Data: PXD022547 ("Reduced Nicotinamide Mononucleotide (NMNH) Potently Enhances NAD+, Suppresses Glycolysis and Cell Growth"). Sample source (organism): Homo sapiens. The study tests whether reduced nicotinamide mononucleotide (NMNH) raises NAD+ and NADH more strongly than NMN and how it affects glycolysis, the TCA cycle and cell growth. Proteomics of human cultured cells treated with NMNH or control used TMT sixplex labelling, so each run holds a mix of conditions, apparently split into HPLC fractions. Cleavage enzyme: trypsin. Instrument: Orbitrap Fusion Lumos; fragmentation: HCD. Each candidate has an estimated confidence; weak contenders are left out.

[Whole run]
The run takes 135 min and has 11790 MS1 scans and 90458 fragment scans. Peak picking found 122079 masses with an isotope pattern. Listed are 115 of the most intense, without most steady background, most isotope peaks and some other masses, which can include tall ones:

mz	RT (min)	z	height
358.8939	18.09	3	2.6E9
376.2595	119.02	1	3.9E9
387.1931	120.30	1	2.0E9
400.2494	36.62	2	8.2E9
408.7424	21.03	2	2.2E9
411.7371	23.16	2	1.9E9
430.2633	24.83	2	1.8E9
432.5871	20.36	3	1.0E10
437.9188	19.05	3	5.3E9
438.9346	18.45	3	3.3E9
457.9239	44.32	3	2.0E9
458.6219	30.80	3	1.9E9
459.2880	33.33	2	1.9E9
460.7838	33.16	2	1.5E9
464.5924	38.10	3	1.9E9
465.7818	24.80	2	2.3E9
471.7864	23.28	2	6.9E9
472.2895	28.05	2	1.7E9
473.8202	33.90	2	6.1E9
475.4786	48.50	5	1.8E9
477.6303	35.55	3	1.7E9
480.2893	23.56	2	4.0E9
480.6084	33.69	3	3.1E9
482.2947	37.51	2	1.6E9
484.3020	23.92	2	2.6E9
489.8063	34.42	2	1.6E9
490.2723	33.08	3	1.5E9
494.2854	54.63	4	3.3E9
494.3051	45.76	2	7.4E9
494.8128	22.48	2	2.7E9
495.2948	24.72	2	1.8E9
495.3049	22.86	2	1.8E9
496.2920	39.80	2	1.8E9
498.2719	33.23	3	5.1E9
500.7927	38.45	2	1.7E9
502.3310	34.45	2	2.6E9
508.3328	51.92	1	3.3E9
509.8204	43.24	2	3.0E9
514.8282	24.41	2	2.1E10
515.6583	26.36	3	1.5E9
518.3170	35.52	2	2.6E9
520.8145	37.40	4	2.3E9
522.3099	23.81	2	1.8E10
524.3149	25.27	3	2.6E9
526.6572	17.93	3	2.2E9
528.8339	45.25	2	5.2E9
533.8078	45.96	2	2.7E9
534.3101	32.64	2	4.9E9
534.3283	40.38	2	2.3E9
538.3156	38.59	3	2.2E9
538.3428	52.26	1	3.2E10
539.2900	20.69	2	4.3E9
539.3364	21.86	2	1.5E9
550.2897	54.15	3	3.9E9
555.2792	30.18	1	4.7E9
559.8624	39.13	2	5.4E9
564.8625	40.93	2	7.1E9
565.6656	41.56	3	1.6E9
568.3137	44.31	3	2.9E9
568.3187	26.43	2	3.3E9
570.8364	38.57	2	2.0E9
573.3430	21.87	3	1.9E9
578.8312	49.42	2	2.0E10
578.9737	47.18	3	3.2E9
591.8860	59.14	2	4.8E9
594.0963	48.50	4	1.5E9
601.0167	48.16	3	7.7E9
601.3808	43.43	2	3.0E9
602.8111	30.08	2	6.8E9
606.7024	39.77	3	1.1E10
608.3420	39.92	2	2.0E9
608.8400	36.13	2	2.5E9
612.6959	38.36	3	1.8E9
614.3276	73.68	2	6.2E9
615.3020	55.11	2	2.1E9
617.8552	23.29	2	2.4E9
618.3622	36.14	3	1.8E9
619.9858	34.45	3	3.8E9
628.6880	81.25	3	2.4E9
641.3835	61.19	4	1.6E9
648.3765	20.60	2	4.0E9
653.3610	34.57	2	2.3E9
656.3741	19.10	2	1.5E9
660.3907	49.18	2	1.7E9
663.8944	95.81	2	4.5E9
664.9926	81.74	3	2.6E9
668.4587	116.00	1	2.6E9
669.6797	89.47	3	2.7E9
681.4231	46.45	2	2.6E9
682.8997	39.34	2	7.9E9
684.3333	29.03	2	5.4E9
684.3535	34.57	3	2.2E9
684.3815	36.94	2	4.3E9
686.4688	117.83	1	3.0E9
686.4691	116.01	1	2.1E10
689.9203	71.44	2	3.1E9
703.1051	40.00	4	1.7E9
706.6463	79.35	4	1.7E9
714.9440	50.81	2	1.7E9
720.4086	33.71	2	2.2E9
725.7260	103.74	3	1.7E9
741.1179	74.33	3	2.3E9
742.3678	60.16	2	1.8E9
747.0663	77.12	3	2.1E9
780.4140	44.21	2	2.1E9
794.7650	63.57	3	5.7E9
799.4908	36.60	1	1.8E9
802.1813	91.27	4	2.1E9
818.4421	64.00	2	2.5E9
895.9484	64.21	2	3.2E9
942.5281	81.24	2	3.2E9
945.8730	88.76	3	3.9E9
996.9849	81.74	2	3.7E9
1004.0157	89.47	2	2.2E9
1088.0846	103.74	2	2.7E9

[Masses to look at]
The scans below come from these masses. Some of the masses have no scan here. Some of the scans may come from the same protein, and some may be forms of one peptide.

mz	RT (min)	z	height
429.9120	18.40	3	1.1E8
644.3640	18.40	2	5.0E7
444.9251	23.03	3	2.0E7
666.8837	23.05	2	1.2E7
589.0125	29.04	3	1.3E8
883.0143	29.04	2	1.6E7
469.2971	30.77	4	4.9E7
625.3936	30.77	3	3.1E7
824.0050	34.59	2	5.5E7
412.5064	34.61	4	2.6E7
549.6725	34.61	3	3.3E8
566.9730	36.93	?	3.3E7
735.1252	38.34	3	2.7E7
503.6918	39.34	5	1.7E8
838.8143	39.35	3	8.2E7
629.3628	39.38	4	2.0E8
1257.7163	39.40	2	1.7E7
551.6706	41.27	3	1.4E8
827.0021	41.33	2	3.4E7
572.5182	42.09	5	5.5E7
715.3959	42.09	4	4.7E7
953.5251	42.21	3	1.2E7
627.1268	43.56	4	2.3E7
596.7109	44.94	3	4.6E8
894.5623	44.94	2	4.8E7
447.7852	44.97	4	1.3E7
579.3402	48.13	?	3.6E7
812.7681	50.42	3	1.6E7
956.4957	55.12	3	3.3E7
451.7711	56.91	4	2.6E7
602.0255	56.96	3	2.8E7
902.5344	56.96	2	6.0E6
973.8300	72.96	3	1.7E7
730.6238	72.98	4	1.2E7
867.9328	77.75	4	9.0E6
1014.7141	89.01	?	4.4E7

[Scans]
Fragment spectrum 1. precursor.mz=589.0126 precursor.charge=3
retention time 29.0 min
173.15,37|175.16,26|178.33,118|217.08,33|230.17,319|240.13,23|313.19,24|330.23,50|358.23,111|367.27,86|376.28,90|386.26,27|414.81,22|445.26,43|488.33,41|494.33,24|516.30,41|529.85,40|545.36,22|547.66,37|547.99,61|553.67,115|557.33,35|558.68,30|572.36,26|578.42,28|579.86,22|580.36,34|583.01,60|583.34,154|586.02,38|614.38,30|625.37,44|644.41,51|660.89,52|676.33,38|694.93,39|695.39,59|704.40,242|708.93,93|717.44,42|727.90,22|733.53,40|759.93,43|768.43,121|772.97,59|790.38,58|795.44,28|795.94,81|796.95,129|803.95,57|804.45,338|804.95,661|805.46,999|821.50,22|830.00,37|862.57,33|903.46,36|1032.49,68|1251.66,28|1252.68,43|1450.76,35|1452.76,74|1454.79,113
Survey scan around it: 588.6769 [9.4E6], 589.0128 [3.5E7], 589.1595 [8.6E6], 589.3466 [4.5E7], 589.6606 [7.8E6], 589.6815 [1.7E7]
Fragment assignments: {"y1 +K[TMT6plex]": 376.28, "y2 +K[TMT6plex]": 733.53, "y2^2+": 367.27, "y3 +E": 862.57, "y4^2+ +L": 488.33, "y5^2+ +N": 545.36, "y6^2+ +C[Carbamidomethyl]": 625.37, "y7^2+ +A": 660.89, "y8^2+ +S": 704.40, "b1 +[TMT6plex]-Q": 358.23, "b2 +S": 445.26, "b3 +A": 516.30, "b4 +C[Carbamidomethyl]": 676.33, "b5 +N": 790.38, "b6 +L": 903.46, "b7 +E": 1032.49, "b8^2+ +K[TMT6plex]": 695.39, "a1": 330.23, "p-H2O^3+": 583.01, "p-NH3^3+": 583.34, "intact tag": 230.17}
Candidate sequences: {"[TMT6plex]-QSAC[Carbamidomethyl]NLEK[TMT6plex]K[TMT6plex]": "99%"}
Protein: Myosin-9 (MYH9, P35579)

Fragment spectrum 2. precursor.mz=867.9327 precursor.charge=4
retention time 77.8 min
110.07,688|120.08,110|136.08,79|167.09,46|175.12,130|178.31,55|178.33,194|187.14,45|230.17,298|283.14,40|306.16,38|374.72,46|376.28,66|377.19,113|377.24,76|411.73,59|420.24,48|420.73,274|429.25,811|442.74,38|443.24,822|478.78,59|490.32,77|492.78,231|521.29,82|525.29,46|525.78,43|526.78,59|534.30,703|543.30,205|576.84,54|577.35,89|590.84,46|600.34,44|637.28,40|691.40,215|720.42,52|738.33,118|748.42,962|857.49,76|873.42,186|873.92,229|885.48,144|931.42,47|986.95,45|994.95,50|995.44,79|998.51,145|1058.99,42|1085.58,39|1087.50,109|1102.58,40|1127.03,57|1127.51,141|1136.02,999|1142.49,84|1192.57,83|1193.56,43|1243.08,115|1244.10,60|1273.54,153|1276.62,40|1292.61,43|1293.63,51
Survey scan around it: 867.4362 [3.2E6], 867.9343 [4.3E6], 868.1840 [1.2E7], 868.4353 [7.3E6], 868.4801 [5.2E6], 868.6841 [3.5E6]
Fragment assignments: {"y1 +R": 175.12, "y2 +M": 306.16, "y3 +A": 377.19, "y5 +ME": 637.28, "y6 +T": 738.33, "y8 +QE": 995.44, "y9 +F": 1142.49, "y10 +M": 1273.54, "y12^2+ +K[TMT6plex]D": 873.42, "y14^2+ +QD": 994.95, "y15^2+ +Q": 1058.99, "y16^2+ +G": 1087.50, "y17^2+ +P": 1136.02, "y18^2+ +I": 1192.57, "y19^2+ +T": 1243.08, "y20^2+ +V": 1292.61, "b1 +[TMT6plex]-F": 377.24, "b2 +L": 490.32, "b3 +S": 577.35, "b4 +N": 691.40, "b5 +G": 748.42, "b6 +H": 885.48, "b6^2+": 443.24, "b7^2+ +V": 492.78, "b8 +T": 1085.58, "b8^2+": 543.30, "y17-H2O^2+": 1127.03, "y17-NH3^2+": 1127.51, "b8-H2O^2+": 534.30, "b9-H2O^2+": 590.84, "a5": 720.42, "a6": 857.49, "PGQ internal": 283.14, "Imm-H": 110.07, "Imm-F": 120.08, "intact tag": 230.17, "y12^2+ 13C": 873.92}
Candidate sequences: {"[TMT6plex]-FLSNGHVTIPGQQDK[TMT6plex]DMFQETMEAMR": "99%"}
Protein: Myosin-9 (MYH9, P35579)

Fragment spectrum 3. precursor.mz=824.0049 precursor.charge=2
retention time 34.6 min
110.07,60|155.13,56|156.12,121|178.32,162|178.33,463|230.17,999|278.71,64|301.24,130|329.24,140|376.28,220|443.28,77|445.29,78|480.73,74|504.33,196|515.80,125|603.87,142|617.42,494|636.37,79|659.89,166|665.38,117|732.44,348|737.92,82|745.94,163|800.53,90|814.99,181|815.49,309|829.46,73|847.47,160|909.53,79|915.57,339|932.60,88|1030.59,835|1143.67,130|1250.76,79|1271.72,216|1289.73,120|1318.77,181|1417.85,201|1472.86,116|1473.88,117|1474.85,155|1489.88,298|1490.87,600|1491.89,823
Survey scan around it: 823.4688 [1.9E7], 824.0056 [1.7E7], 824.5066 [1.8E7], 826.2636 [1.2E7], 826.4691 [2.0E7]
Fragment assignments: {"y1 +K[TMT6plex]": 376.28, "y2 +Q": 504.33, "y3 +I": 617.42, "y4 +D": 732.44, "y5 +D": 847.47, "y7 +NK[TMT6plex]": 1318.77, "y7^2+": 659.89, "b1 +[TMT6plex]-V": 329.24, "b2 +N": 443.28, "b3 +K[TMT6plex]": 800.53, "b4 +D": 915.57, "b5 +D": 1030.59, "b5^2+": 515.80, "b6 +I": 1143.67, "b7 +Q": 1271.72, "b7^2+": 636.37, "y5-H2O": 829.46, "a1": 301.24, "p-H2O^2+": 814.99, "p-NH3^2+": 815.49, "intact tag": 230.17}
Candidate sequences: {"[TMT6plex]-VNK[TMT6plex]DDIQK[TMT6plex]": "99%"}
Protein: Myosin-9 (MYH9, P35579) (or a close relative)

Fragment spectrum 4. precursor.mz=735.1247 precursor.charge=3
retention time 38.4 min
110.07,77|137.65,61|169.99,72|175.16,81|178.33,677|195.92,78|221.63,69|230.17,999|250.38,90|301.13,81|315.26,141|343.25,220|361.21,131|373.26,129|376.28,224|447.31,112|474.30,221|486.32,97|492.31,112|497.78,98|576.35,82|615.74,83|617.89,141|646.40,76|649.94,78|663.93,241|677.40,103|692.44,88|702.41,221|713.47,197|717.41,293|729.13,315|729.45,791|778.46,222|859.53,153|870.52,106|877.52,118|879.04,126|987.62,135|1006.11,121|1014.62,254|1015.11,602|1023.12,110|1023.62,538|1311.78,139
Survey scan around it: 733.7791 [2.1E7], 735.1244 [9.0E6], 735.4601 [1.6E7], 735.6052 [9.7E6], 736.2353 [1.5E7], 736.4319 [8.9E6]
Fragment assignments: {"y1 +K[TMT6plex]": 376.28, "y2 +A": 447.31, "y3 +E": 576.35, "y4 +T": 677.40, "y5 +T": 778.46, "y6 +V": 877.52, "y7^2+ +K[TMT6plex]": 617.89, "y11^2+": 859.53, "y12^3+ +K[TMT6plex]": 692.44, "b2 +QK[TMT6plex]": 486.32, "b7^2+": 663.93, "b8^2+ +V": 713.47, "b11^2+ +TTE": 879.04, "b11-NH3^2+": 870.52, "p-H2O^3+": 729.13, "p-NH3^3+": 729.45, "intact tag": 230.17}
Candidate sequences: {"QK[TMT6plex]LQLEK[TMT6plex]VTTEAK[TMT6plex]": "99%"}
Protein: Myosin-9 (MYH9, P35579) (or a close relative)

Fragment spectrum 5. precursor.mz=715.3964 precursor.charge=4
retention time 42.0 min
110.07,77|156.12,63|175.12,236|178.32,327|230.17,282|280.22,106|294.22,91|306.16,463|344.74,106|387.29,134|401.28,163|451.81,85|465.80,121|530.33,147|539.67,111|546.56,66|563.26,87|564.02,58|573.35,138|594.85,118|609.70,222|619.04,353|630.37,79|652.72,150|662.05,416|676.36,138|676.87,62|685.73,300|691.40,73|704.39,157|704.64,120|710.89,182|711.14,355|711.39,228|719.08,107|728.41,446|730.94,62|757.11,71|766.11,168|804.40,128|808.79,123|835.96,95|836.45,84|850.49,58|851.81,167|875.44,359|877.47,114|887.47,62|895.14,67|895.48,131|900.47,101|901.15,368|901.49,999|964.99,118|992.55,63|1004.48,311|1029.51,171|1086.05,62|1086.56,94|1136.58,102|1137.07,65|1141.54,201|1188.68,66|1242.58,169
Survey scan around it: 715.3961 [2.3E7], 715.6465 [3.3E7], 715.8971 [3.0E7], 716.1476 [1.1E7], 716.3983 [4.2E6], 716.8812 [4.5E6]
Fragment assignments: {"y1 +R": 175.12, "y2 +M": 306.16, "y4 +QE": 563.26, "y6 +QI": 804.40, "y7 +A": 875.44, "y8 +E": 1004.48, "y9 +H": 1141.54, "y10 +T": 1242.58, "y13^2+ +EAK[TMT6plex]": 900.47, "y14^2+ +E": 964.99, "y15^2+ +E": 1029.51, "y16^2+ +L": 1086.05, "y17^2+ +T": 1136.58, "b1^2+ +[TMT6plex]-K[TMT6plex]": 294.22, "b2^2+ +T": 344.74, "b3^2+ +L": 401.28, "b4^2+ +E": 465.80, "b5^2+ +E": 530.33, "b6 +E": 1188.68, "b6^2+": 594.85, "b7^2+ +A": 630.37, "b8^3+ +K[TMT6plex]": 539.67, "b9^3+ +T": 573.35, "b10^3+ +H": 619.04, "b11^3+ +E": 662.05, "b12^3+ +A": 685.73, "b13^3+ +Q": 728.41, "b14^3+ +I": 766.11, "b15^3+ +Q": 808.79, "b16^3+ +E": 851.81, "p-H2O^4+": 710.89, "p-NH3^4+": 711.14, "Imm-H": 110.07, "intact tag": 230.17, "p-NH3^4+ 13C": 711.39}
Candidate sequences: {"[TMT6plex]-K[TMT6plex]TLEEEAK[TMT6plex]THEAQIQEMR": "99%"}
Protein: Myosin-9 (MYH9, P35579)

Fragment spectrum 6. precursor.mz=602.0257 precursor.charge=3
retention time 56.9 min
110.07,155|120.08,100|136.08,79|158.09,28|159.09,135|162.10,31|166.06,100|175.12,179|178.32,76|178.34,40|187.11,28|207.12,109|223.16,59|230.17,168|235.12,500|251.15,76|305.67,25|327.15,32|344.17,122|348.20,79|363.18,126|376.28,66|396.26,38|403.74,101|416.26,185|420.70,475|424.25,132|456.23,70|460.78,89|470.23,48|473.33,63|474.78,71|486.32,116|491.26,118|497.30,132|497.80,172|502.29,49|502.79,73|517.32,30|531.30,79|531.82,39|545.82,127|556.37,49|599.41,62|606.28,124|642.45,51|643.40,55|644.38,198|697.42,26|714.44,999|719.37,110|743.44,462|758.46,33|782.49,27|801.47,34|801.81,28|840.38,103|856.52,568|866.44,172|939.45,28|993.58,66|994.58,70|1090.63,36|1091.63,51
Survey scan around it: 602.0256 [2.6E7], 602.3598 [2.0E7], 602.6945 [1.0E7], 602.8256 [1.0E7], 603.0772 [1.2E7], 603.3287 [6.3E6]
Fragment assignments: {"y1 +R": 175.12, "y3 +QL": 416.26, "y5 +LD": 644.38, "y6 +V": 743.44, "y7 +L": 856.52, "y8 +H": 993.58, "y8^2+": 497.30, "y9 +P": 1090.63, "y9^2+": 545.82, "b3 +AGK[TMT6plex]": 486.32, "b4 +L": 599.41, "b5 +D": 714.44, "b7^2+ +PH": 474.78, "y1-NH3": 158.09, "PH-CO internal": 207.12, "HL-CO internal": 223.16, "PH internal": 235.12, "HL internal": 251.15, "PHL internal": 348.20, "GK[TMT6plex]LD internal": 643.40, "Imm-H": 110.07, "intact tag": 230.17, "y8 13C": 994.58}
Candidate sequences: {"AGK[TMT6plex]LDPHLVLDQLR": "99%"}
Protein: Myosin-9 (MYH9, P35579) (or a close relative)

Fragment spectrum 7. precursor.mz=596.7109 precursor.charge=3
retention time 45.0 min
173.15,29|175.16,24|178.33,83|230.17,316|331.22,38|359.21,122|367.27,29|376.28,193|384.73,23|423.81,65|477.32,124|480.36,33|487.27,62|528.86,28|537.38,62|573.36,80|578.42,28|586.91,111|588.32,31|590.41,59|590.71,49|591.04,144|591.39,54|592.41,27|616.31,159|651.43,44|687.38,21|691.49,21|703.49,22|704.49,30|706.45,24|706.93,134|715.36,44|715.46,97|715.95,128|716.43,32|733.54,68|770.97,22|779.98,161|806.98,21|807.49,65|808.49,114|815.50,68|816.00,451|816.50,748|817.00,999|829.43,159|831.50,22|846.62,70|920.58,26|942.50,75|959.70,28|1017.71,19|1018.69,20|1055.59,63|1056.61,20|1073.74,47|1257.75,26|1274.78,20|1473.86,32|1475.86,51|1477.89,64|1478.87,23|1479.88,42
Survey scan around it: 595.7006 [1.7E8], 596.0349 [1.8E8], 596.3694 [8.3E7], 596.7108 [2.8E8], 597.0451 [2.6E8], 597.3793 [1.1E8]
Fragment assignments: {"y1 +K[TMT6plex]": 376.28, "y2 +K[TMT6plex]": 733.54, "y2^2+": 367.27, "y3 +L": 846.62, "y3^2+": 423.81, "y4 +I": 959.70, "y4^2+": 480.36, "y5 +N": 1073.74, "y5^2+": 537.38, "y6^2+ +V": 586.91, "y7^2+ +E": 651.43, "y8^2+ +Q": 715.46, "b1 +[TMT6plex]-E": 359.21, "b2 +Q": 487.27, "b3 +E": 616.31, "b5 +VN": 829.43, "b6 +I": 942.50, "b7 +L": 1055.59, "b8^2+ +K[TMT6plex]": 706.93, "y5-NH3^2+": 528.86, "y8-H2O^2+": 706.45, "a1": 331.22, "a3": 588.32, "p-H2O^3+": 590.71, "p-NH3^3+": 591.04, "intact tag": 230.17}
Candidate sequences: {"[TMT6plex]-EQEVNILK[TMT6plex]K[TMT6plex]": "99%"}
Protein: Myosin-9 (MYH9, P35579)

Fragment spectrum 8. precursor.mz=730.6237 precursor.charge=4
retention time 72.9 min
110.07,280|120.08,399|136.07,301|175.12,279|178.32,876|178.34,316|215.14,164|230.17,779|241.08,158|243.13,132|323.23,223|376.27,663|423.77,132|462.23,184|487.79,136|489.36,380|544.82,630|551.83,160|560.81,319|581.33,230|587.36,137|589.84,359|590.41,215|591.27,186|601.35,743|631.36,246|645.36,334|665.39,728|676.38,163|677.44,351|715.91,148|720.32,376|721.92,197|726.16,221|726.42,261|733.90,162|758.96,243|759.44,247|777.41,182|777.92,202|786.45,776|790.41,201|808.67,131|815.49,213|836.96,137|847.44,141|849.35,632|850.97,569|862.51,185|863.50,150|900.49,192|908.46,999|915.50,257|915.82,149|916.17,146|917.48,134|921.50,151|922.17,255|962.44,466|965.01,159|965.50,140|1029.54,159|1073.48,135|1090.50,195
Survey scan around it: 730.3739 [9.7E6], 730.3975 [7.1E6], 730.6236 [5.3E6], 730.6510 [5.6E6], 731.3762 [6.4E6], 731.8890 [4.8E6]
Fragment assignments: {"y1 +R": 175.12, "y4 +ESA": 462.23, "y5 +E": 591.27, "y6 +E": 720.32, "y7 +E": 849.35, "y8 +L": 962.44, "y9 +Q": 1090.50, "b3^2+ +[TMT6plex]-K[TMT6plex]MQ": 423.77, "b4^2+ +Q": 487.79, "b5^2+ +N": 544.82, "b6^2+ +I": 601.35, "b7^2+ +Q": 665.39, "b9^2+ +EL": 786.45, "b10^2+ +E": 850.97, "b11^2+ +E": 915.50, "y9-NH3": 1073.48, "intact tag": 230.17}
Candidate sequences: {"[TMT6plex]-K[TMT6plex]MQQNIQELEEQLEEEESAR": "99%"}
Protein: Myosin-9 (MYH9, P35579)

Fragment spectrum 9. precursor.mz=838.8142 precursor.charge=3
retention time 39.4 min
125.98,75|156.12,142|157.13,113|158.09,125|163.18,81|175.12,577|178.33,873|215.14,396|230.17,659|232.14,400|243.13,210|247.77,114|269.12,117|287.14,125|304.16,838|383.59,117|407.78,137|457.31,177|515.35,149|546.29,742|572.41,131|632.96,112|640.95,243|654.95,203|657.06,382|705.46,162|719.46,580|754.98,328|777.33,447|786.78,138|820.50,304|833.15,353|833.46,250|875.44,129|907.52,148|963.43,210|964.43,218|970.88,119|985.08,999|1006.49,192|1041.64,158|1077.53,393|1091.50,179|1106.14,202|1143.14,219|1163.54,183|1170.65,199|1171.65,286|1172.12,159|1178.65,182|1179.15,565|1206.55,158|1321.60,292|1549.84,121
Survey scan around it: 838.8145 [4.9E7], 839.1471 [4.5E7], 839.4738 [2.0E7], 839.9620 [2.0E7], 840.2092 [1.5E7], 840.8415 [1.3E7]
Fragment assignments: {"y1 +R": 175.12, "y2 +E": 304.16, "y4 +LE": 546.29, "y7 +ITD": 875.44, "y8 +M": 1006.49, "y9 +A": 1077.53, "y10 +E": 1206.55, "b3^2+ +[TMT6plex]-LK[TMT6plex]N": 407.78, "b5^2+ +K[TMT6plex]H": 654.95, "b6^2+ +E": 719.46, "b7^2+ +A": 754.98, "b8^2+ +M": 820.50, "b11^2+ +ITD": 985.08, "b13^2+ +LE": 1106.14, "b14^2+ +E": 1170.65, "y1-NH3": 158.09, "y2-NH3": 287.14, "p-NH3^3+": 833.15, "IT internal": 215.14, "LE internal": 243.13, "intact tag": 230.17}
Candidate sequences: {"[TMT6plex]-LK[TMT6plex]NK[TMT6plex]HEAMITDLEER": "99%"}
Protein: Myosin-9 (MYH9, P35579)

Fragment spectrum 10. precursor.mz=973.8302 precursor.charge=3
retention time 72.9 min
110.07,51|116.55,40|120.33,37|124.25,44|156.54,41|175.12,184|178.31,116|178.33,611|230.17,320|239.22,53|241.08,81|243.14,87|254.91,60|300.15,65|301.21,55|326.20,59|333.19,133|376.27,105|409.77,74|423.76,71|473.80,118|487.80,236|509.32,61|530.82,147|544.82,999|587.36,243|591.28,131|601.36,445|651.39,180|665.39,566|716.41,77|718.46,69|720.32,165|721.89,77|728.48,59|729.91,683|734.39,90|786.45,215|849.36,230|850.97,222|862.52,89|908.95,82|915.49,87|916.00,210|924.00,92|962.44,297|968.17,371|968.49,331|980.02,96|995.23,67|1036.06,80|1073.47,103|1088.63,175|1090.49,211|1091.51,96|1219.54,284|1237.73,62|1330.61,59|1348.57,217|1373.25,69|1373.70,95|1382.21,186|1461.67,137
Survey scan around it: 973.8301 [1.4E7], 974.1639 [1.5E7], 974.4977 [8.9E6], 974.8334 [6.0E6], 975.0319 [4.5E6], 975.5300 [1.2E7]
Same neutral mass as scan 8, in a different charge state and at about the same time. Recurring here: that scan's b10^2+, b11^2+, y1, y5, y6, y7, y8 and y9.
Fragment assignments: {"y1 +R": 175.12, "y3 +SA": 333.19, "y5 +EE": 591.28, "y6 +E": 720.32, "y7 +E": 849.36, "y8 +L": 962.44, "y9 +Q": 1090.49, "y10 +E": 1219.54, "y11 +E": 1348.57, "y12 +L": 1461.67, "b2 +[TMT6plex]-K[TMT6plex]M": 718.46, "b3^2+ +Q": 423.76, "b4^2+ +Q": 487.80, "b5 +N": 1088.63, "b5^2+": 544.82, "b6^2+ +I": 601.36, "b7^2+ +Q": 665.39, "b8^2+ +E": 729.91, "b9^2+ +L": 786.45, "b10^2+ +E": 850.97, "b11^2+ +E": 915.49, "b13^2+ +QL": 1036.06, "y9-NH3": 1073.47, "p-NH3^3+": 968.17, "EL internal": 243.14, "intact tag": 230.17}
Candidate sequences: {"[TMT6plex]-K[TMT6plex]MQQNIQELEEQLEEEESAR": "99%"}
Protein: Myosin-9 (MYH9, P35579)

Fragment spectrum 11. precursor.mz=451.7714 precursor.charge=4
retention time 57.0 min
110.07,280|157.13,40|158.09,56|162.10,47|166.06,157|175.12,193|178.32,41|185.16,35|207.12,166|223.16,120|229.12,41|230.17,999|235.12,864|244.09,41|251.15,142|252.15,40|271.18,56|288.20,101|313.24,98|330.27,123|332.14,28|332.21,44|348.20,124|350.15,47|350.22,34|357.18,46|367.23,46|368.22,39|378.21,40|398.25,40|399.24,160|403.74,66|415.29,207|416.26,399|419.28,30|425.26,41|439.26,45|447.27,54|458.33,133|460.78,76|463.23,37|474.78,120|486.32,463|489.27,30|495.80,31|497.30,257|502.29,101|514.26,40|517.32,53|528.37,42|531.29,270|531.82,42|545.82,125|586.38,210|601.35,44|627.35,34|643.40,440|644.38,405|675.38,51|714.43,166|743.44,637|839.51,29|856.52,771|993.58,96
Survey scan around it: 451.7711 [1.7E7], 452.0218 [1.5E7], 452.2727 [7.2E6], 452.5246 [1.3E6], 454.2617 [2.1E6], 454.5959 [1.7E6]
Same neutral mass as scan 6, in a different charge state and at about the same time. Shared peaks include that scan's y1, y3, y5, y6, y7, y8, y8^2+ and y9^2+.
Fragment assignments: {"y1 +R": 175.12, "y2 +L": 288.20, "y3 +Q": 416.26, "y4 +D": 531.29, "y5 +L": 644.38, "y6 +V": 743.44, "y7 +L": 856.52, "y8 +H": 993.58, "y8^2+": 497.30, "y9^2+ +P": 545.82, "b3 +AGK[TMT6plex]": 486.32, "b5 +LD": 714.43, "b7^2+ +PH": 474.78, "b10^3+ +LVL": 425.26, "y1-NH3": 158.09, "y2-NH3": 271.18, "y3-H2O": 398.25, "y3-NH3": 399.24, "y4-NH3": 514.26, "y5-NH3": 627.35, "y7-NH3": 839.51, "a3": 458.33, "p-H2O^4+": 447.27, "PH-CO internal": 207.12, "HL-CO internal": 223.16, "LD internal": 229.12, "PH internal": 235.12, "DQ internal": 244.09, "HL internal": 251.15, "PHL internal": 348.20, "DPH internal": 350.15, "HLV internal": 350.22, "LDQ internal": 357.18, "GK[TMT6plex] internal": 415.29, "LDPH internal": 463.23, "GK[TMT6plex]L internal": 528.37, "K[TMT6plex]LD internal": 586.38, "GK[TMT6plex]LD internal": 643.40, "PHLVLD internal": 675.38, "Imm-H": 110.07, "intact tag": 230.17}
Candidate sequences: {"AGK[TMT6plex]LDPHLVLDQLR": "99%"}
Protein: Myosin-9 (MYH9, P35579) (or a close relative)

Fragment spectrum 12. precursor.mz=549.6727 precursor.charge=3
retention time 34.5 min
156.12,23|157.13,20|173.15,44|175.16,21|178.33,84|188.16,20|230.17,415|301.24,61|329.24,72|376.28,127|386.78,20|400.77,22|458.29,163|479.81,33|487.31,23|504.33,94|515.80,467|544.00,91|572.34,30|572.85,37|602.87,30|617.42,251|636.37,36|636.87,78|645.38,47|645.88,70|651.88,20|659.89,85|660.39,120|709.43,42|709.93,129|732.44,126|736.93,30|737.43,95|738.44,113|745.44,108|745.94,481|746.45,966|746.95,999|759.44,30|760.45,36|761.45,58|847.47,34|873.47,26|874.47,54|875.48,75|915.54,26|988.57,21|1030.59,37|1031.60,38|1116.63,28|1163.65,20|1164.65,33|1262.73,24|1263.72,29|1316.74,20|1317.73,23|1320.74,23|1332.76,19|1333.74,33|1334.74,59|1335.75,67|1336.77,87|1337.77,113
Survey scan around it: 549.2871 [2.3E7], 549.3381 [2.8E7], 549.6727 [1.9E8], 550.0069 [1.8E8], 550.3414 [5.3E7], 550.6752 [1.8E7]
The same neutral mass as scan 3, at another charge and at about the same time. Shared peaks include that scan's b5^2+, b7^2+, y1, y2, y3, y4, y5 and y7^2+.
Fragment assignments: {"y1 +K[TMT6plex]": 376.28, "y2 +Q": 504.33, "y3 +I": 617.42, "y4 +D": 732.44, "y5 +D": 847.47, "y6^2+ +K[TMT6plex]": 602.87, "y7^2+ +N": 659.89, "b1 +[TMT6plex]-V": 329.24, "b3^2+ +NK[TMT6plex]": 400.77, "b4^2+ +D": 458.29, "b5 +D": 1030.59, "b5^2+": 515.80, "b6^2+ +I": 572.34, "b7^2+ +Q": 636.37, "y2-NH3": 487.31, "a1": 301.24, "p-NH3^3+": 544.00, "intact tag": 230.17, "b6^2+ 13C": 572.85, "y7^2+ 13C": 660.39, "b5 13C": 1031.60}
Candidate sequences: {"[TMT6plex]-VNK[TMT6plex]DDIQK[TMT6plex]": "99%"}
Protein: Myosin-9 (MYH9, P35579) (or a close relative)

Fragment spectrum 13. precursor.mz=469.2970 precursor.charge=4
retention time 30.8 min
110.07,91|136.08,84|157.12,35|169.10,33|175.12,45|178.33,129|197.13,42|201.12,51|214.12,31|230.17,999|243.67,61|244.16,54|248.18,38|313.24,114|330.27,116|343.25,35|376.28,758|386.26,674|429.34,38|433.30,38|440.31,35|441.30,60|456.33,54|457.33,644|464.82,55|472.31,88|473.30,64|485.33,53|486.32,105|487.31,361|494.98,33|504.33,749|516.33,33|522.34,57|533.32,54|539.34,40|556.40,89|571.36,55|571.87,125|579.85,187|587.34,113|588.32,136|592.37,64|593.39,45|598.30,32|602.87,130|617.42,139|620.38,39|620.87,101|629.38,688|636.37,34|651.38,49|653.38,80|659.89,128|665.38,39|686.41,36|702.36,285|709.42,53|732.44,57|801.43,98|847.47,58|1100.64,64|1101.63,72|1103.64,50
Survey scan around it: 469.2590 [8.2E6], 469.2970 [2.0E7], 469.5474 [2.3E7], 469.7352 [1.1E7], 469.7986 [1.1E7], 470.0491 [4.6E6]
Compared with scan 12, this peptide measures about 227.16 Da heavier. Shared peaks include scan 12's y1, y2, y3, y4, y5, y6^2+ and y7^2+. Shifted by that mass, divided by the ion's charge: that scan's b1 to 556.40 (b3 here), b4^2+ to 571.87 (b6^2+ here), b5^2+ to 629.38 (b7^2+ here).
Fragment assignments: {"y1 +K[TMT6plex]": 376.28, "y2 +Q": 504.33, "y3 +I": 617.42, "y4 +D": 732.44, "y5 +D": 847.47, "y6^2+ +K[TMT6plex]": 602.87, "y7^2+ +N": 659.89, "y8^2+ +V": 709.42, "y9^3+ +K[TMT6plex]": 592.37, "b2 +VK[TMT6plex]": 457.33, "b3 +V": 556.40, "b6^2+ +NK[TMT6plex]D": 571.87, "b7^2+ +D": 629.38, "y2-H2O": 486.32, "y2-NH3": 487.31, "y2-NH3^2+": 244.16, "y7-NH3^2+": 651.38, "b2-NH3": 440.31, "b7-H2O^2+": 620.38, "b7-NH3^2+": 620.87, "a2": 429.34, "VN internal": 214.12, "NK[TMT6plex] internal": 472.31, "NK[TMT6plex]D internal": 587.34, "K[TMT6plex]DD internal": 588.32, "VNK[TMT6plex]D internal": 686.41, "NK[TMT6plex]DD internal": 702.36, "intact tag": 230.17}
Candidate sequences: {"VK[TMT6plex]VNK[TMT6plex]DDIQK[TMT6plex]": "99%"}
Protein: Myosin-9 (MYH9, P35579)

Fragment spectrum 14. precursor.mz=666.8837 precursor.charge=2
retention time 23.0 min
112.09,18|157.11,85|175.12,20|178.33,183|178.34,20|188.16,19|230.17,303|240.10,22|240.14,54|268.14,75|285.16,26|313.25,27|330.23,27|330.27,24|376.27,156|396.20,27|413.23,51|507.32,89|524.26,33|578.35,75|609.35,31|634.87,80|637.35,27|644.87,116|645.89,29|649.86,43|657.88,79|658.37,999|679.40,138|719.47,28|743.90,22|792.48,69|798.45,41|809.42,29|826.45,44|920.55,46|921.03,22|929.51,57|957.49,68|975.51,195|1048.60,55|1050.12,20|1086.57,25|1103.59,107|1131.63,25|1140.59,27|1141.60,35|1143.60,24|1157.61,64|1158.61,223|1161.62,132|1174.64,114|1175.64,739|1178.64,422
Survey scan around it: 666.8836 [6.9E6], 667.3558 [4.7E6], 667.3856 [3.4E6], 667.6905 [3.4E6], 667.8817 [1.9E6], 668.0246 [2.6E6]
Fragment assignments: {"y1 +K[TMT6plex]": 376.27, "y2 +M": 507.32, "y3 +A": 578.35, "y4 +T": 679.40, "y5 +L": 792.48, "y6 +Q": 920.55, "y7 +Q": 1048.60, "b2 +RQ": 285.16, "b3 +Q": 413.23, "b7": 826.45, "b8 +M": 957.49, "b2-NH3": 268.14, "b3-NH3": 396.20, "b4-NH3": 524.26, "b5-NH3": 637.35, "b7-NH3": 809.42, "a7": 798.45, "p-H2O^2+": 657.88, "p-NH3^2+": 658.37, "Imm-R-NH3": 112.09, "intact tag": 230.17}
Candidate sequences: {"RQQQLTAMK[TMT6plex]": "99%"}
Protein: Myosin-9 (MYH9, P35579) (or a close relative)

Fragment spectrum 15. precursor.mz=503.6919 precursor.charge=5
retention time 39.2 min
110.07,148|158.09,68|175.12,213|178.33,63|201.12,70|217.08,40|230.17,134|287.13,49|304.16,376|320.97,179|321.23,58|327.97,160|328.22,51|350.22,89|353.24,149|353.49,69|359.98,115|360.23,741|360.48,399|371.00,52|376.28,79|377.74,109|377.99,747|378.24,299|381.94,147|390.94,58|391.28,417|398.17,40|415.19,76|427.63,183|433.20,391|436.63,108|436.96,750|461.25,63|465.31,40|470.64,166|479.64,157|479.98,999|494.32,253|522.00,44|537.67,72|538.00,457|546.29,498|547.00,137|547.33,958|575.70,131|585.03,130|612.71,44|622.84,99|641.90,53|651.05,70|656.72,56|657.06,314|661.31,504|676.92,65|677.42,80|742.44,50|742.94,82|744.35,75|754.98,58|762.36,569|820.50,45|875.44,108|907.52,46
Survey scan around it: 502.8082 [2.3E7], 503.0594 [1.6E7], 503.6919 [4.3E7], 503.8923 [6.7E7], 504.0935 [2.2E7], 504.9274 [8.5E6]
The same neutral mass as scan 9, in a different charge state and at about the same time. Recurring here: that scan's b7^2+, b8^2+, y1, y2, y4 and y7.
Fragment assignments: {"y1 +R": 175.12, "y2 +E": 304.16, "y3 +E": 433.20, "y4 +L": 546.29, "y5 +D": 661.31, "y6 +T": 762.36, "y7 +I": 875.44, "b4^3+": 391.28, "b5^3+ +H": 436.96, "b6^3+ +E": 479.98, "b7^2+ +A": 754.98, "b8^2+ +M": 820.50, "b8^3+": 547.33, "b9^3+ +I": 585.03, "b11^3+ +TD": 657.06, "y1-NH3": 158.09, "y2-NH3": 287.13, "y3-H2O": 415.19, "y6-H2O": 744.35, "TD internal": 217.08, "Imm-H": 110.07, "intact tag": 230.17}
Candidate sequences: {"[TMT6plex]-LK[TMT6plex]NK[TMT6plex]HEAMITDLEER": "99%"}
Protein: Myosin-9 (MYH9, P35579)

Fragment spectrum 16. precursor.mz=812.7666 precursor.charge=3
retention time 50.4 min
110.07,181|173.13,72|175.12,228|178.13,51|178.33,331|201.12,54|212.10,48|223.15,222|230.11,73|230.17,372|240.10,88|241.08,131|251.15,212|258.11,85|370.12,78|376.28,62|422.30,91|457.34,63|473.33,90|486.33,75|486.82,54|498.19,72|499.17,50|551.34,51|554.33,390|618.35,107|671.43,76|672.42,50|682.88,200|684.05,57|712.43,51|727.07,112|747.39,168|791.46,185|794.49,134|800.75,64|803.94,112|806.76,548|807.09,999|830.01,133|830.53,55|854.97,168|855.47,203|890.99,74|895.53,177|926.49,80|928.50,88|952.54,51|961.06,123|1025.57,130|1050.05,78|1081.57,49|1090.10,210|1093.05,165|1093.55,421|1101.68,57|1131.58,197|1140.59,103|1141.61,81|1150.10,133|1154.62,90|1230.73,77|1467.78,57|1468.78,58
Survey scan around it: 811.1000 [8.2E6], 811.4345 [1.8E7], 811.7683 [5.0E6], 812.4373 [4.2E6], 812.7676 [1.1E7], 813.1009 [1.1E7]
Fragment assignments: {"y1 +R": 175.12, "y5^2+": 422.30, "y6^2+ +E": 486.82, "y7 +E": 1101.68, "y7^2+": 551.34, "y8 +E": 1230.73, "y9^2+ +K[TMT6plex]": 794.49, "y10^2+ +A": 830.01, "y11^2+ +M": 895.53, "y12^2+ +M": 961.06, "y13^2+ +E": 1025.57, "y13^3+": 684.05, "y14^2+ +E": 1090.10, "y14^3+": 727.07, "y15^2+ +E": 1154.62, "b2 +QE": 258.11, "b15^2+": 1131.58, "y12-NH3^2+": 952.54, "y14-NH3^2+": 1081.57, "b2-H2O": 240.10, "b2-NH3": 241.08, "b3-NH3": 370.12, "b4-H2O": 498.19, "b4-NH3": 499.17, "a2": 230.11, "p-H2O^3+": 806.76, "p-NH3^3+": 807.09, "intact tag": 230.17}
Candidate sequences: {"QEEEMMAK[TMT6plex]EEELVK[TMT6plex]VR": "99%"}
Protein: Myosin-9 (MYH9, P35579)

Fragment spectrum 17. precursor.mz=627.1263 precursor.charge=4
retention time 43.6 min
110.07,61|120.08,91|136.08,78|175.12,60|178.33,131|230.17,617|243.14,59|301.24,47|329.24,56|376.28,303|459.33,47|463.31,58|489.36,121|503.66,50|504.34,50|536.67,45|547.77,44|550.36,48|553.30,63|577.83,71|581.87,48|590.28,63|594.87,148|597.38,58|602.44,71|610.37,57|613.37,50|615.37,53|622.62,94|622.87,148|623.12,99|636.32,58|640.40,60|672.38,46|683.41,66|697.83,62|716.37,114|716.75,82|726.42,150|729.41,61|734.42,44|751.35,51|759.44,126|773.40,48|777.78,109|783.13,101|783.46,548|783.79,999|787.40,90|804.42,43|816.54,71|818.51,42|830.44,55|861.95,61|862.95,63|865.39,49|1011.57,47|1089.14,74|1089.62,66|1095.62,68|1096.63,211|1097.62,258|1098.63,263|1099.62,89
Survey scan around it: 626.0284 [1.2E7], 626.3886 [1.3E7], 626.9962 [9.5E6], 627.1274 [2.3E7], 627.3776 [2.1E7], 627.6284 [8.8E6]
Fragment assignments: {"y1 +K[TMT6plex]": 376.28, "y4^2+ +ALK[TMT6plex]": 459.33, "y6^2+ +NM": 581.87, "y10^3+": 597.38, "y11^3+ +E": 640.40, "y12^3+ +E": 683.41, "y13^2+ +E": 1089.14, "y13^3+": 726.42, "b1 +[TMT6plex]-V": 329.24, "b4 +EEE": 716.37, "b5 +A": 787.40, "b8^2+ +AQK[TMT6plex]": 672.38, "b9^2+ +N": 729.41, "b11^2+ +MA": 830.44, "a1": 301.24, "p-H2O^4+": 622.62, "p-NH3^4+": 622.87, "intact tag": 230.17, "p-NH3^4+ 13C": 623.12}
Candidate sequences: {"[TMT6plex]-VEEEAAQK[TMT6plex]NMALK[TMT6plex]K[TMT6plex]": "95%"}
Protein: Myosin-9 (MYH9, P35579)

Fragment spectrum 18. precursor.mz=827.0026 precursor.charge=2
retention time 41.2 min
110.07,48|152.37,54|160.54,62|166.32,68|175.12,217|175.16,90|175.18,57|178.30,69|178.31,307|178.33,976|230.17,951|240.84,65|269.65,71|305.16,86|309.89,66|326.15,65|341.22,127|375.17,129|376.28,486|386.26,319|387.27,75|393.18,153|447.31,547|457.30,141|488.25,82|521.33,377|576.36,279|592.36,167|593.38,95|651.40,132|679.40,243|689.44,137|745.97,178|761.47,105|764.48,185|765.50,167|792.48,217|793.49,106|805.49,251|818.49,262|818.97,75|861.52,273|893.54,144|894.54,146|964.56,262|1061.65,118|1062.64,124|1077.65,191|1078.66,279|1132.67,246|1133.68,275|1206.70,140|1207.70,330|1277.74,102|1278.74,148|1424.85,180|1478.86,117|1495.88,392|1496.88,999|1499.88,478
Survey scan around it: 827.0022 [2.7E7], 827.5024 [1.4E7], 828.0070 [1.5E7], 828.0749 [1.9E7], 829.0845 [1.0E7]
Fragment assignments: {"y1 +K[TMT6plex]": 376.28, "y2 +A": 447.31, "y3 +E": 576.36, "y4 +L": 689.44, "y6 +TA": 861.52, "y8 +SI": 1061.65, "y9 +A": 1132.67, "b2 +YK[TMT6plex]": 521.33, "b3 +A": 592.36, "b4 +S": 679.40, "b5 +I": 792.48, "b6 +T": 893.54, "b7 +A": 964.56, "b8 +L": 1077.65, "b9 +E": 1206.70, "b10 +A": 1277.74, "a4": 651.40, "a5": 764.48, "p-NH3^2+": 818.49, "intact tag": 230.17, "b6 13C": 894.54, "y9 13C": 1133.68, "b10 13C": 1278.74}
Candidate sequences: {"YK[TMT6plex]ASITALEAK[TMT6plex]": "99%"}
Protein: Myosin-9 (MYH9, P35579)

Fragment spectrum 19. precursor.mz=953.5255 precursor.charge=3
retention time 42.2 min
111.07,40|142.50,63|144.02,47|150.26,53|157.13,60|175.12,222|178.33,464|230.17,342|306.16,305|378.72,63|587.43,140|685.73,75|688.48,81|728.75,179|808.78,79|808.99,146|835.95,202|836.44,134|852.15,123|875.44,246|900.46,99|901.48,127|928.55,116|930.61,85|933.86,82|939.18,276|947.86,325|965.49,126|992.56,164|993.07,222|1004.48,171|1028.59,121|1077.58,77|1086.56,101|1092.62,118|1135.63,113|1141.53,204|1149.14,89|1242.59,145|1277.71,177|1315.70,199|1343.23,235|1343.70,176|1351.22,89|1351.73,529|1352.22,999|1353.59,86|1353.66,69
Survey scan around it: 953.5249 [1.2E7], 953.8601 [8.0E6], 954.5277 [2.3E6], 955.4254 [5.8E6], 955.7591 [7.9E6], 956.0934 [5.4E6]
Same neutral mass as scan 5, at another charge and at about the same time. Recurring here: that scan's y1, y2, y7, y8, y9, y10 and y13^2+.
Fragment assignments: {"y1 +R": 175.12, "y2 +M": 306.16, "y7": 875.44, "y8 +E": 1004.48, "y9 +H": 1141.53, "y10 +T": 1242.59, "y12^2+ +AK[TMT6plex]": 835.95, "y13^2+ +E": 900.46, "b1 +[TMT6plex]-K[TMT6plex]": 587.43, "b2 +T": 688.48, "b4 +LE": 930.61, "b8^2+": 808.99, "b11^2+ +THE": 992.56, "p-NH3^3+": 947.86, "intact tag": 230.17, "b11^2+ 13C": 993.07}
Candidate sequences: {"[TMT6plex]-K[TMT6plex]TLEEEAK[TMT6plex]THEAQIQEMR": "99%"}
Protein: Myosin-9 (MYH9, P35579)

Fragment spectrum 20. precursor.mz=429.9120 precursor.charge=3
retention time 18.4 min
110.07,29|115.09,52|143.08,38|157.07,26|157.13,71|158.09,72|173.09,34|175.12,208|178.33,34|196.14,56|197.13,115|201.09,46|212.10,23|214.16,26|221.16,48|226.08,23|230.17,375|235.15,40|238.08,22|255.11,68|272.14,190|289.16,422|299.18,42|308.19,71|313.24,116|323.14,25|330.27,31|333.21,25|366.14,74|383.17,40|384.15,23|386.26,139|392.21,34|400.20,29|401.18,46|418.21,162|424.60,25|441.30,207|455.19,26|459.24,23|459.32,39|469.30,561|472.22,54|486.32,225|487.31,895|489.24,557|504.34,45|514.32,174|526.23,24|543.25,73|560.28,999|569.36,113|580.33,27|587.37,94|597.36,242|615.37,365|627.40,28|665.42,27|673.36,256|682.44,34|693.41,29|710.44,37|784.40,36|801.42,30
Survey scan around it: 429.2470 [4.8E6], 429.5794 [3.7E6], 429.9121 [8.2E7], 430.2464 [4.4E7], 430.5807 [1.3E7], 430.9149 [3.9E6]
Fragment assignments: {"y1 +R": 175.12, "y2 +N": 289.16, "y3 +E": 418.21, "y4 +A": 489.24, "y5 +A": 560.28, "y6 +L": 673.36, "y7 +Q": 801.42, "b2 +EK[TMT6plex]": 487.31, "b3 +Q": 615.37, "b3^2+": 308.19, "y1-NH3": 158.09, "y2-NH3": 272.14, "y3-H2O": 400.20, "y3-NH3": 401.18, "y4-NH3": 472.22, "y5-NH3": 543.25, "y7-NH3": 784.40, "y7-H2O^2+": 392.21, "b2-H2O": 469.30, "b2-H2O^2+": 235.15, "b3-H2O": 597.36, "b3-H2O^2+": 299.18, "b4-H2O": 710.44, "a2": 459.32, "a3": 587.37, "AA-CO internal": 115.09, "AA internal": 143.08, "AE-CO internal": 173.09, "AE internal": 201.09, "K[TMT6plex]Q internal": 486.32, "intact tag": 230.17}
Candidate sequences: {"EK[TMT6plex]QLAAENR": "99%"}
Protein: Myosin-9 (MYH9, P35579)

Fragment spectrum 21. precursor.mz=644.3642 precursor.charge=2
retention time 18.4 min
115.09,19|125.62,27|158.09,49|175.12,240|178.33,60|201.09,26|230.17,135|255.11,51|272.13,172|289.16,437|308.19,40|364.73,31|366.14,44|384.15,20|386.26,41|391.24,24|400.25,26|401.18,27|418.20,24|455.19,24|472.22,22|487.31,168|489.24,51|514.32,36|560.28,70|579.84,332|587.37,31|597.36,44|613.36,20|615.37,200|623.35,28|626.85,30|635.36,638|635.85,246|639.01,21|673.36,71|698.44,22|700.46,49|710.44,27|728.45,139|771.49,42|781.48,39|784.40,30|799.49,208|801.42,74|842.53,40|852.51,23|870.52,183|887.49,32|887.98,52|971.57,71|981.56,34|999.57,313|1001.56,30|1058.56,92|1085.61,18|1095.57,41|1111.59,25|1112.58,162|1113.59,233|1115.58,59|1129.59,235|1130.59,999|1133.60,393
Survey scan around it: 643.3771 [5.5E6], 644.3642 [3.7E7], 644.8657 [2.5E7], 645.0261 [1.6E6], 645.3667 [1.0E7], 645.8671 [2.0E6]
The same neutral mass as scan 20, at another charge and at about the same time. The peaks in common include that scan's b3, y1, y2, y3, y4, y5, y6 and y7.
Fragment assignments: {"y1 +R": 175.12, "y2 +N": 289.16, "y3 +E": 418.20, "y4 +A": 489.24, "y5 +A": 560.28, "y6 +L": 673.36, "y7 +Q": 801.42, "y8^2+ +K[TMT6plex]": 579.84, "b2 +EK[TMT6plex]": 487.31, "b3 +Q": 615.37, "b4 +L": 728.45, "b4^2+": 364.73, "b5 +A": 799.49, "b5^2+": 400.25, "b6 +A": 870.52, "b7 +E": 999.57, "y1-NH3": 158.09, "y2-NH3": 272.13, "y3-NH3": 401.18, "y4-NH3": 472.22, "y7-NH3": 784.40, "b3-H2O": 597.36, "b4-H2O": 710.44, "b5-H2O": 781.48, "b5-H2O^2+": 391.24, "b6-H2O": 852.51, "b7-H2O": 981.56, "a3": 587.37, "a4": 700.46, "a5": 771.49, "a6": 842.53, "a7": 971.57, "p-H2O^2+": 635.36, "p-NH3^2+": 635.85, "AE internal": 201.09, "intact tag": 230.17}
Candidate sequences: {"EK[TMT6plex]QLAAENR": "99%"}
Protein: Myosin-9 (MYH9, P35579)

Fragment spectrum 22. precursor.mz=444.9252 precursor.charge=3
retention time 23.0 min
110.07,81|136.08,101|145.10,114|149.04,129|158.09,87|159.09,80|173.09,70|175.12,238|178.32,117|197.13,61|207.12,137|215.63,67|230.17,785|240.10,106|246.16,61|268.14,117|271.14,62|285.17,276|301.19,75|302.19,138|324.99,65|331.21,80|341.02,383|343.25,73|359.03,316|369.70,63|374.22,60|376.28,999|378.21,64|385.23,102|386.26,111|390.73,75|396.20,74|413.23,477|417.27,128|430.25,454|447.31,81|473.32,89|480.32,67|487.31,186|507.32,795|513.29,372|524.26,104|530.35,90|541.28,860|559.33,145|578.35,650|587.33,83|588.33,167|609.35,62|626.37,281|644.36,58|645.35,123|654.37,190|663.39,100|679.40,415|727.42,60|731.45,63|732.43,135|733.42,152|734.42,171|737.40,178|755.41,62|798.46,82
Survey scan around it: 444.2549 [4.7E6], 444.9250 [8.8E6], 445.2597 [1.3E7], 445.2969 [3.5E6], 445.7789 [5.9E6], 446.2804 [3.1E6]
Same neutral mass as scan 14, in a different charge state and at about the same time. The peaks in common include scan 14's b2, b3, y1, y2, y3 and y4.
Fragment assignments: {"y1 +K[TMT6plex]": 376.28, "y2 +M": 507.32, "y3 +A": 578.35, "y4 +T": 679.40, "b2 +RQ": 285.17, "b3 +Q": 413.23, "b3^2+": 207.12, "b4 +Q": 541.28, "b4^2+": 271.14, "b5 +L": 654.37, "b6^2+ +T": 378.21, "b2-NH3": 268.14, "b3-NH3": 396.20, "b4-NH3": 524.26, "b6-H2O": 737.40, "b6-NH3^2+": 369.70, "a3": 385.23, "a4": 513.29, "a5": 626.37, "TA-CO internal": 145.10, "TA internal": 173.09, "intact tag": 230.17}
Candidate sequences: {"RQQQLTAMK[TMT6plex]": "99%"}
Protein: Myosin-9 (MYH9, P35579) (or a close relative)

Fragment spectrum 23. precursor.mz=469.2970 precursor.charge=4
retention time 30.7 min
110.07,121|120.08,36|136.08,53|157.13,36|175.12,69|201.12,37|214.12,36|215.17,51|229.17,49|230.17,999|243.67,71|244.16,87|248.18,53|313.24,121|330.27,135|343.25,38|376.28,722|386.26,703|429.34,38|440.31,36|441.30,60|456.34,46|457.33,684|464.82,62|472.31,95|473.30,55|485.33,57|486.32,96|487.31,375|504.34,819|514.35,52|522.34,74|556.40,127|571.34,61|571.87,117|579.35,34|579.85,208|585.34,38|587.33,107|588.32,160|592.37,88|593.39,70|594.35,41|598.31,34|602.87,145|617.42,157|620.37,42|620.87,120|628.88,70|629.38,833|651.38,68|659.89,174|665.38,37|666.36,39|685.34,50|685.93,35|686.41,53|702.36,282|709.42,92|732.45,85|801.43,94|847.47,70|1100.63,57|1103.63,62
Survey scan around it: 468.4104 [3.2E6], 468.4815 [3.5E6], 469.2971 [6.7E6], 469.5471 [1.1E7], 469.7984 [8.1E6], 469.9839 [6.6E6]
The same precursor as scan 13 and at about the same time. The peaks in common include that scan's y2, y3, y4, y5, y6^2+, y7^2+, y8^2+ and y9^3+.
Fragment assignments: {"y1 +K[TMT6plex]": 376.28, "y2 +Q": 504.34, "y3 +I": 617.42, "y4 +D": 732.45, "y5 +D": 847.47, "y6^2+ +K[TMT6plex]": 602.87, "y7^2+ +N": 659.89, "y8^2+ +V": 709.42, "y9^3+ +K[TMT6plex]": 592.37, "b2 +VK[TMT6plex]": 457.33, "b2^2+": 229.17, "b3 +V": 556.40, "b6^2+ +NK[TMT6plex]D": 571.87, "b7^2+ +D": 629.38, "b8^2+ +I": 685.93, "y2-H2O": 486.32, "y2-NH3": 487.31, "y2-NH3^2+": 244.16, "y7-NH3^2+": 651.38, "b2-NH3": 440.31, "b7-H2O^2+": 620.37, "b7-NH3^2+": 620.87, "a2": 429.34, "VN internal": 214.12, "NK[TMT6plex] internal": 472.31, "NK[TMT6plex]D internal": 587.33, "K[TMT6plex]DD internal": 588.32, "NK[TMT6plex]DD internal": 702.36, "intact tag": 230.17}
Candidate sequences: {"VK[TMT6plex]VNK[TMT6plex]DDIQK[TMT6plex]": "99%"}
Protein: Myosin-9 (MYH9, P35579)

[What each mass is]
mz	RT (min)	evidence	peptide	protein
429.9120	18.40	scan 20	EK[TMT6plex]QLAAENR	MYH9
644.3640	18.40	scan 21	EK[TMT6plex]QLAAENR	MYH9
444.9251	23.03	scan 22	RQQQLTAMK[TMT6plex]	MYH9 (or a close relative)
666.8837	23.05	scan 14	RQQQLTAMK[TMT6plex]	MYH9 (or a close relative)
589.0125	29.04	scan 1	[TMT6plex]-QSAC[Carbamidomethyl]NLEK[TMT6plex]K[TMT6plex]	MYH9
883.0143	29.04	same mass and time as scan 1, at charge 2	[TMT6plex]-QSAC[Carbamidomethyl]NLEK[TMT6plex]K[TMT6plex]	MYH9
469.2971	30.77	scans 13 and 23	VK[TMT6plex]VNK[TMT6plex]DDIQK[TMT6plex]	MYH9
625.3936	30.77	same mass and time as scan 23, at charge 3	VK[TMT6plex]VNK[TMT6plex]DDIQK[TMT6plex]	MYH9
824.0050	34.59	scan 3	[TMT6plex]-VNK[TMT6plex]DDIQK[TMT6plex]	MYH9 (or a close relative)
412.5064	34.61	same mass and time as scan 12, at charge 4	[TMT6plex]-VNK[TMT6plex]DDIQK[TMT6plex]	MYH9 (or a close relative)
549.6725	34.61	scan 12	[TMT6plex]-VNK[TMT6plex]DDIQK[TMT6plex]	MYH9 (or a close relative)
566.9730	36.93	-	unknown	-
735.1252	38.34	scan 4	QK[TMT6plex]LQLEK[TMT6plex]VTTEAK[TMT6plex]	MYH9 (or a close relative)
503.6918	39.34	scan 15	[TMT6plex]-LK[TMT6plex]NK[TMT6plex]HEAMITDLEER	MYH9
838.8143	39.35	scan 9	[TMT6plex]-LK[TMT6plex]NK[TMT6plex]HEAMITDLEER	MYH9
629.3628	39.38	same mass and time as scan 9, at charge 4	[TMT6plex]-LK[TMT6plex]NK[TMT6plex]HEAMITDLEER	MYH9
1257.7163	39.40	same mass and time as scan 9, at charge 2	[TMT6plex]-LK[TMT6plex]NK[TMT6plex]HEAMITDLEER	MYH9
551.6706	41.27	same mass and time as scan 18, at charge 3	YK[TMT6plex]ASITALEAK[TMT6plex]	MYH9
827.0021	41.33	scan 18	YK[TMT6plex]ASITALEAK[TMT6plex]	MYH9
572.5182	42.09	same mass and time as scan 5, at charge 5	[TMT6plex]-K[TMT6plex]TLEEEAK[TMT6plex]THEAQIQEMR	MYH9
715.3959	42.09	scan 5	[TMT6plex]-K[TMT6plex]TLEEEAK[TMT6plex]THEAQIQEMR	MYH9
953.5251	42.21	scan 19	[TMT6plex]-K[TMT6plex]TLEEEAK[TMT6plex]THEAQIQEMR	MYH9
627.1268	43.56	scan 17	[TMT6plex]-VEEEAAQK[TMT6plex]NMALK[TMT6plex]K[TMT6plex]	MYH9
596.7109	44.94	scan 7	[TMT6plex]-EQEVNILK[TMT6plex]K[TMT6plex]	MYH9
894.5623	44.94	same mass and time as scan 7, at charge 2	[TMT6plex]-EQEVNILK[TMT6plex]K[TMT6plex]	MYH9
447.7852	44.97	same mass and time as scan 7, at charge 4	[TMT6plex]-EQEVNILK[TMT6plex]K[TMT6plex]	MYH9
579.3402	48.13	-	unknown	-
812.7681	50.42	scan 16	QEEEMMAK[TMT6plex]EEELVK[TMT6plex]VR	MYH9
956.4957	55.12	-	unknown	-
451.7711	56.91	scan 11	AGK[TMT6plex]LDPHLVLDQLR	MYH9 (or a close relative)
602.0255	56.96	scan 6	AGK[TMT6plex]LDPHLVLDQLR	MYH9 (or a close relative)
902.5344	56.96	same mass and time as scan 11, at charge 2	AGK[TMT6plex]LDPHLVLDQLR	MYH9 (or a close relative)
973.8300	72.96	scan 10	[TMT6plex]-K[TMT6plex]MQQNIQELEEQLEEEESAR	MYH9
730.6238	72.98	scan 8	[TMT6plex]-K[TMT6plex]MQQNIQELEEQLEEEESAR	MYH9
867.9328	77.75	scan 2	[TMT6plex]-FLSNGHVTIPGQQDK[TMT6plex]DMFQETMEAMR	MYH9
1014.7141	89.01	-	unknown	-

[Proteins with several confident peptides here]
- Scans 1, 2, 3, 4, 5, 6, 7, 8, 9, 10, 11, 12, 13, 14, 15, 16, 17, 18, 19, 20, 21, 22 and 23: 15 peptides of Myosin-9 (MYH9, P35579). These scans cover residues 65-74, 302-327, 680-693, 802-810, 843-867, 940-972, 1021-1035, 1092-1105, 1166-1191, 1434-1442 and 1805-1815 of its 1960 residues. 4 of the peptides could also come from a close relative.